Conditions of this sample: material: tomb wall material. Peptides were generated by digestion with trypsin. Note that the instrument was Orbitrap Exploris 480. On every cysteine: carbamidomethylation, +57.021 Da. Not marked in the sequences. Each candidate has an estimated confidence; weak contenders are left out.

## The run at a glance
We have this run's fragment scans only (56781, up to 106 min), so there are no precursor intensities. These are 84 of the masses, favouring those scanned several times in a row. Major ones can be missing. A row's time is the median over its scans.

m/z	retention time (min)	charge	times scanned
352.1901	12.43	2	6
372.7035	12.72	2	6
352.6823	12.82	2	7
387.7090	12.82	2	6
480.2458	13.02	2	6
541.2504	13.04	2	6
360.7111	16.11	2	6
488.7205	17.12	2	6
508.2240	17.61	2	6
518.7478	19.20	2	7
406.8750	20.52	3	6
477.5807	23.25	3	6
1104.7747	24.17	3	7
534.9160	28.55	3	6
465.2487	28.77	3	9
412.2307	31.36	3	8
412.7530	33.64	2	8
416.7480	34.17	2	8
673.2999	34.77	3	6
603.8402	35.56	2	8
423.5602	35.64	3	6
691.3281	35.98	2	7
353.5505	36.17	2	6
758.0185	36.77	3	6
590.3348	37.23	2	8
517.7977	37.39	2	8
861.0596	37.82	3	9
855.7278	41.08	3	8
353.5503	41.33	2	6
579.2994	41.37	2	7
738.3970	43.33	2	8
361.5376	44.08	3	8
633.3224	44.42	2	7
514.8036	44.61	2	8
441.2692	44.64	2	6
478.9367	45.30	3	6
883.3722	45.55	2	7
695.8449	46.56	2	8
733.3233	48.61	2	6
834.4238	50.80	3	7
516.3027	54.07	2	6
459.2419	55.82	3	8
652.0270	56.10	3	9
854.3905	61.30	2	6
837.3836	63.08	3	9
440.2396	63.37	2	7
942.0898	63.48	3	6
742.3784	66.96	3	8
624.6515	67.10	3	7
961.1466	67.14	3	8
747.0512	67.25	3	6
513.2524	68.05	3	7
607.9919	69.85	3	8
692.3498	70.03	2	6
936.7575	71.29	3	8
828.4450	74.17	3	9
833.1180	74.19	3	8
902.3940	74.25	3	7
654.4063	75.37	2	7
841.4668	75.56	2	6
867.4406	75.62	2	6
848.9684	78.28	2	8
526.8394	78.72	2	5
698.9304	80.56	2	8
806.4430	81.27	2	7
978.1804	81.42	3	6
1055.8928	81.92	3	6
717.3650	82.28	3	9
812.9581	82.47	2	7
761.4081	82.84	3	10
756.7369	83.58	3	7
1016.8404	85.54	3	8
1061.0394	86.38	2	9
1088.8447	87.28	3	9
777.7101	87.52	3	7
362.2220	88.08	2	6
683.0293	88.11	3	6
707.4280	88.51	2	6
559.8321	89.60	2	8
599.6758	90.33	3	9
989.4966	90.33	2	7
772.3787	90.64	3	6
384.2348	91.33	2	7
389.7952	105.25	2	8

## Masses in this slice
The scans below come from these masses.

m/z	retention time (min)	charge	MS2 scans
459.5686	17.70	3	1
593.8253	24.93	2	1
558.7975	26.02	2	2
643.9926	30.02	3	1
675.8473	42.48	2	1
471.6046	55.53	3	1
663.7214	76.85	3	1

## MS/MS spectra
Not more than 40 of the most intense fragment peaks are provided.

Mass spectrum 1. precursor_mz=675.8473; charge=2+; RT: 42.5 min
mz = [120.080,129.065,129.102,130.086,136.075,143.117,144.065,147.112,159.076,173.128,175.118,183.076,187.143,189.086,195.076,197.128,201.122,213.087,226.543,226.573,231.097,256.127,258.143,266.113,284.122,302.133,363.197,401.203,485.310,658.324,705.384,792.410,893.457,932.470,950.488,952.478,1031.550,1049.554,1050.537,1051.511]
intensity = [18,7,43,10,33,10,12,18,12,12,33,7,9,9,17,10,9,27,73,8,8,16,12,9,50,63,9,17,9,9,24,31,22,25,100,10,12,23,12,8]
Top candidate: (+42.01)-TSAVGTSGTAITSR (confidence 99%)
Ions assigned:
m/z 144.065: b1
m/z 159.076: int. SA
m/z 175.118: y1
m/z 189.086: int. TS
m/z 213.087: b2-H2O
m/z 231.097: b2
m/z 258.143: int. SAV
m/z 284.122: b3-H2O
m/z 302.133: b3
m/z 363.197: y3
m/z 401.203: b4
m/z 705.384: y7
m/z 792.410: y8
m/z 893.457: y9
m/z 932.470: y10-H2O
m/z 950.488: y10
m/z 1031.550: y11-H2O
m/z 1049.554: y11

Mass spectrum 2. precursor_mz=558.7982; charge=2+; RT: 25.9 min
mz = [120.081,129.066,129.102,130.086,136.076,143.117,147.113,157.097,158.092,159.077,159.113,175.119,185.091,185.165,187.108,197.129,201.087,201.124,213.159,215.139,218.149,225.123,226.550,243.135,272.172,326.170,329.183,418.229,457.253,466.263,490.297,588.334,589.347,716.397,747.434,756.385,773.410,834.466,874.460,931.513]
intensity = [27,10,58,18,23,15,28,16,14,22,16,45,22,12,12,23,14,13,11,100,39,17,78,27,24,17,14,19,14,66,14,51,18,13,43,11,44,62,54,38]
Top candidate: ELTGQGLAEAK (confidence 99%)
Ions assigned:
m/z 129.102: y1-H2O
m/z 130.086: y1-NH3
m/z 147.113: y1
m/z 201.124: y2-NH3
m/z 215.139: a2
m/z 218.149: y2
m/z 225.123: b2-H2O
m/z 243.135: b2
m/z 326.170: b3-H2O
m/z 329.183: y3-H2O
m/z 418.229: y4
m/z 588.334: y6
m/z 716.397: y7
m/z 756.385: y8-NH3
m/z 773.410: y8
m/z 874.460: y9

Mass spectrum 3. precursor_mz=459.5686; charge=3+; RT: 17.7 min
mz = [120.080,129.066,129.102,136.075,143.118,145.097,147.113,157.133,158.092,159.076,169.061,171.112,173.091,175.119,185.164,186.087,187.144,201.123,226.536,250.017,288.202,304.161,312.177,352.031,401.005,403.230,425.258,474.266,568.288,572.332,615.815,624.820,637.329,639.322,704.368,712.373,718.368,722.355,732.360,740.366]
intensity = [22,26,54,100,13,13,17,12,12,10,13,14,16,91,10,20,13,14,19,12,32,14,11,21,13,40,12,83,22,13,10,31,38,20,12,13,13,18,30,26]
Top candidate: GAGRPEATYAVER (confidence 99%)
Ions assigned:
m/z 129.066: b2
m/z 136.075: immonium Y
m/z 143.118: int. AV-CO
m/z 145.097: int. AT-CO
m/z 158.092: a3
m/z 171.112: int. AV
m/z 173.091: int. AT
m/z 175.119: y1
m/z 186.087: b3
m/z 304.161: y2
m/z 403.230: y3
m/z 474.266: y4
m/z 568.288: b6
m/z 615.815: y11-H2O^2
m/z 624.820: y11^2
m/z 637.329: y5
m/z 639.322: b7
m/z 712.373: a8
m/z 722.355: b8-H2O
m/z 740.366: b8

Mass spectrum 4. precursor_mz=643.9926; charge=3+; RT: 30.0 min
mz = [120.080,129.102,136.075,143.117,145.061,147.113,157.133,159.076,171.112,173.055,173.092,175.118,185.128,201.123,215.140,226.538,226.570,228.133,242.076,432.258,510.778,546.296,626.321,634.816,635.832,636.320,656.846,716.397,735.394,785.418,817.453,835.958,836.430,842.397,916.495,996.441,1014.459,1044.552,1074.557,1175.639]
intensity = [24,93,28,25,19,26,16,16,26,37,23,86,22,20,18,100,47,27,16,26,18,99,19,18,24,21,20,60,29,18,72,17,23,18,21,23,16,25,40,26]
Top candidate: DGSTTGVHTGTVTAVNASVR (confidence 99%)
Ions assigned:
m/z 143.117: int. AV-CO
m/z 145.061: a2
m/z 159.076: int. TG
m/z 171.112: int. AV
m/z 173.055: b2
m/z 173.092: int. TA
m/z 175.118: y1
m/z 201.123: int. TV
m/z 242.076: b3-H2O
m/z 432.258: y4
m/z 546.296: y5
m/z 656.846: y13^2
m/z 716.397: y7
m/z 785.418: y16^2
m/z 817.453: y8
m/z 835.958: y17^2
m/z 996.441: b11-H2O
m/z 1014.459: b11
m/z 1175.639: y12

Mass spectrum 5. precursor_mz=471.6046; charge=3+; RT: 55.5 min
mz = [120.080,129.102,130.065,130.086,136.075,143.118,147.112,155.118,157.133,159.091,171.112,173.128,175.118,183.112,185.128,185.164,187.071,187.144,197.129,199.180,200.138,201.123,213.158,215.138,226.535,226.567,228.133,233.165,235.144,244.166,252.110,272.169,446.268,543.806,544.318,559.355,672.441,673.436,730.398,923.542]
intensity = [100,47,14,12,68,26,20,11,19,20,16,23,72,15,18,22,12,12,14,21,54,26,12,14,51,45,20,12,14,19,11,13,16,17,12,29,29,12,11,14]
Top candidate: NLVYGGHIISLAR (confidence 99%)
Ions assigned:
m/z 136.075: immonium Y
m/z 175.118: y1
m/z 200.138: a2
m/z 228.133: b2
m/z 252.110: int. GGH
m/z 446.268: y4
m/z 543.806: y10^2
m/z 559.355: y5
m/z 672.441: y6
m/z 923.542: y9

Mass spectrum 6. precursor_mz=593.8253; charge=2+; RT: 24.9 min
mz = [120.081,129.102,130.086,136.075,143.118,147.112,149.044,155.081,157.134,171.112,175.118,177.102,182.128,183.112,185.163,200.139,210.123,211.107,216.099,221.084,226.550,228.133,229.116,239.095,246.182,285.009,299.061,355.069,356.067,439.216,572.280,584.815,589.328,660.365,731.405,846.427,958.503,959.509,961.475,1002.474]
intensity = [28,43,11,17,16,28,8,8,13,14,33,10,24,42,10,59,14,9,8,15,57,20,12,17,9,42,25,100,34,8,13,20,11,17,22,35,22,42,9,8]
Top candidate: QVLDAANTQVK (confidence 99%)
Ions assigned:
m/z 129.102: y1-H2O
m/z 130.086: y1-NH3
m/z 147.112: y1
m/z 200.139: a2
m/z 210.123: b2-H2O
m/z 211.107: b2-NH3
m/z 228.133: b2
m/z 246.182: y2
m/z 439.216: b4-NH3
m/z 584.815: precursor-H2O^2
m/z 589.328: y5
m/z 660.365: y6
m/z 731.405: y7
m/z 846.427: y8
m/z 959.509: y9

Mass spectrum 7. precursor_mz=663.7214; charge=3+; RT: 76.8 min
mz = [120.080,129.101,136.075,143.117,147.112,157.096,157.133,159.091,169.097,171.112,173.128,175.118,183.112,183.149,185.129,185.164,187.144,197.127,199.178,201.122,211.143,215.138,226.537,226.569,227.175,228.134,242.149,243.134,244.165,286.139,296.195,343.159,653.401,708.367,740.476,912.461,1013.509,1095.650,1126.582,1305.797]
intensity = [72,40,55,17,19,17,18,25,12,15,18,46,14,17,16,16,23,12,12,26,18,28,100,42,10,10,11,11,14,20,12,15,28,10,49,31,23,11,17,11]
Top candidate: GDLGVELPLQQVPLVQKR (confidence 90%)
Ions assigned:
m/z 175.118: y1
m/z 286.139: b3
m/z 343.159: b4
m/z 653.401: y11^2
m/z 740.476: y6
m/z 1095.650: y9
m/z 1305.797: y11

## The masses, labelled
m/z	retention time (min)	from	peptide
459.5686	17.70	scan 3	GAGRPEATYAVER
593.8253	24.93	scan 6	QVLDAANTQVK
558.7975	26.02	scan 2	ELTGQGLAEAK
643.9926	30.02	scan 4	DGSTTGVHTGTVTAVNASVR
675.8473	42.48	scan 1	(+42.01)-TSAVGTSGTAITSR
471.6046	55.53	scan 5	NLVYGGHIISLAR
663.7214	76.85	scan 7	GDLGVELPLQQVPLVQKR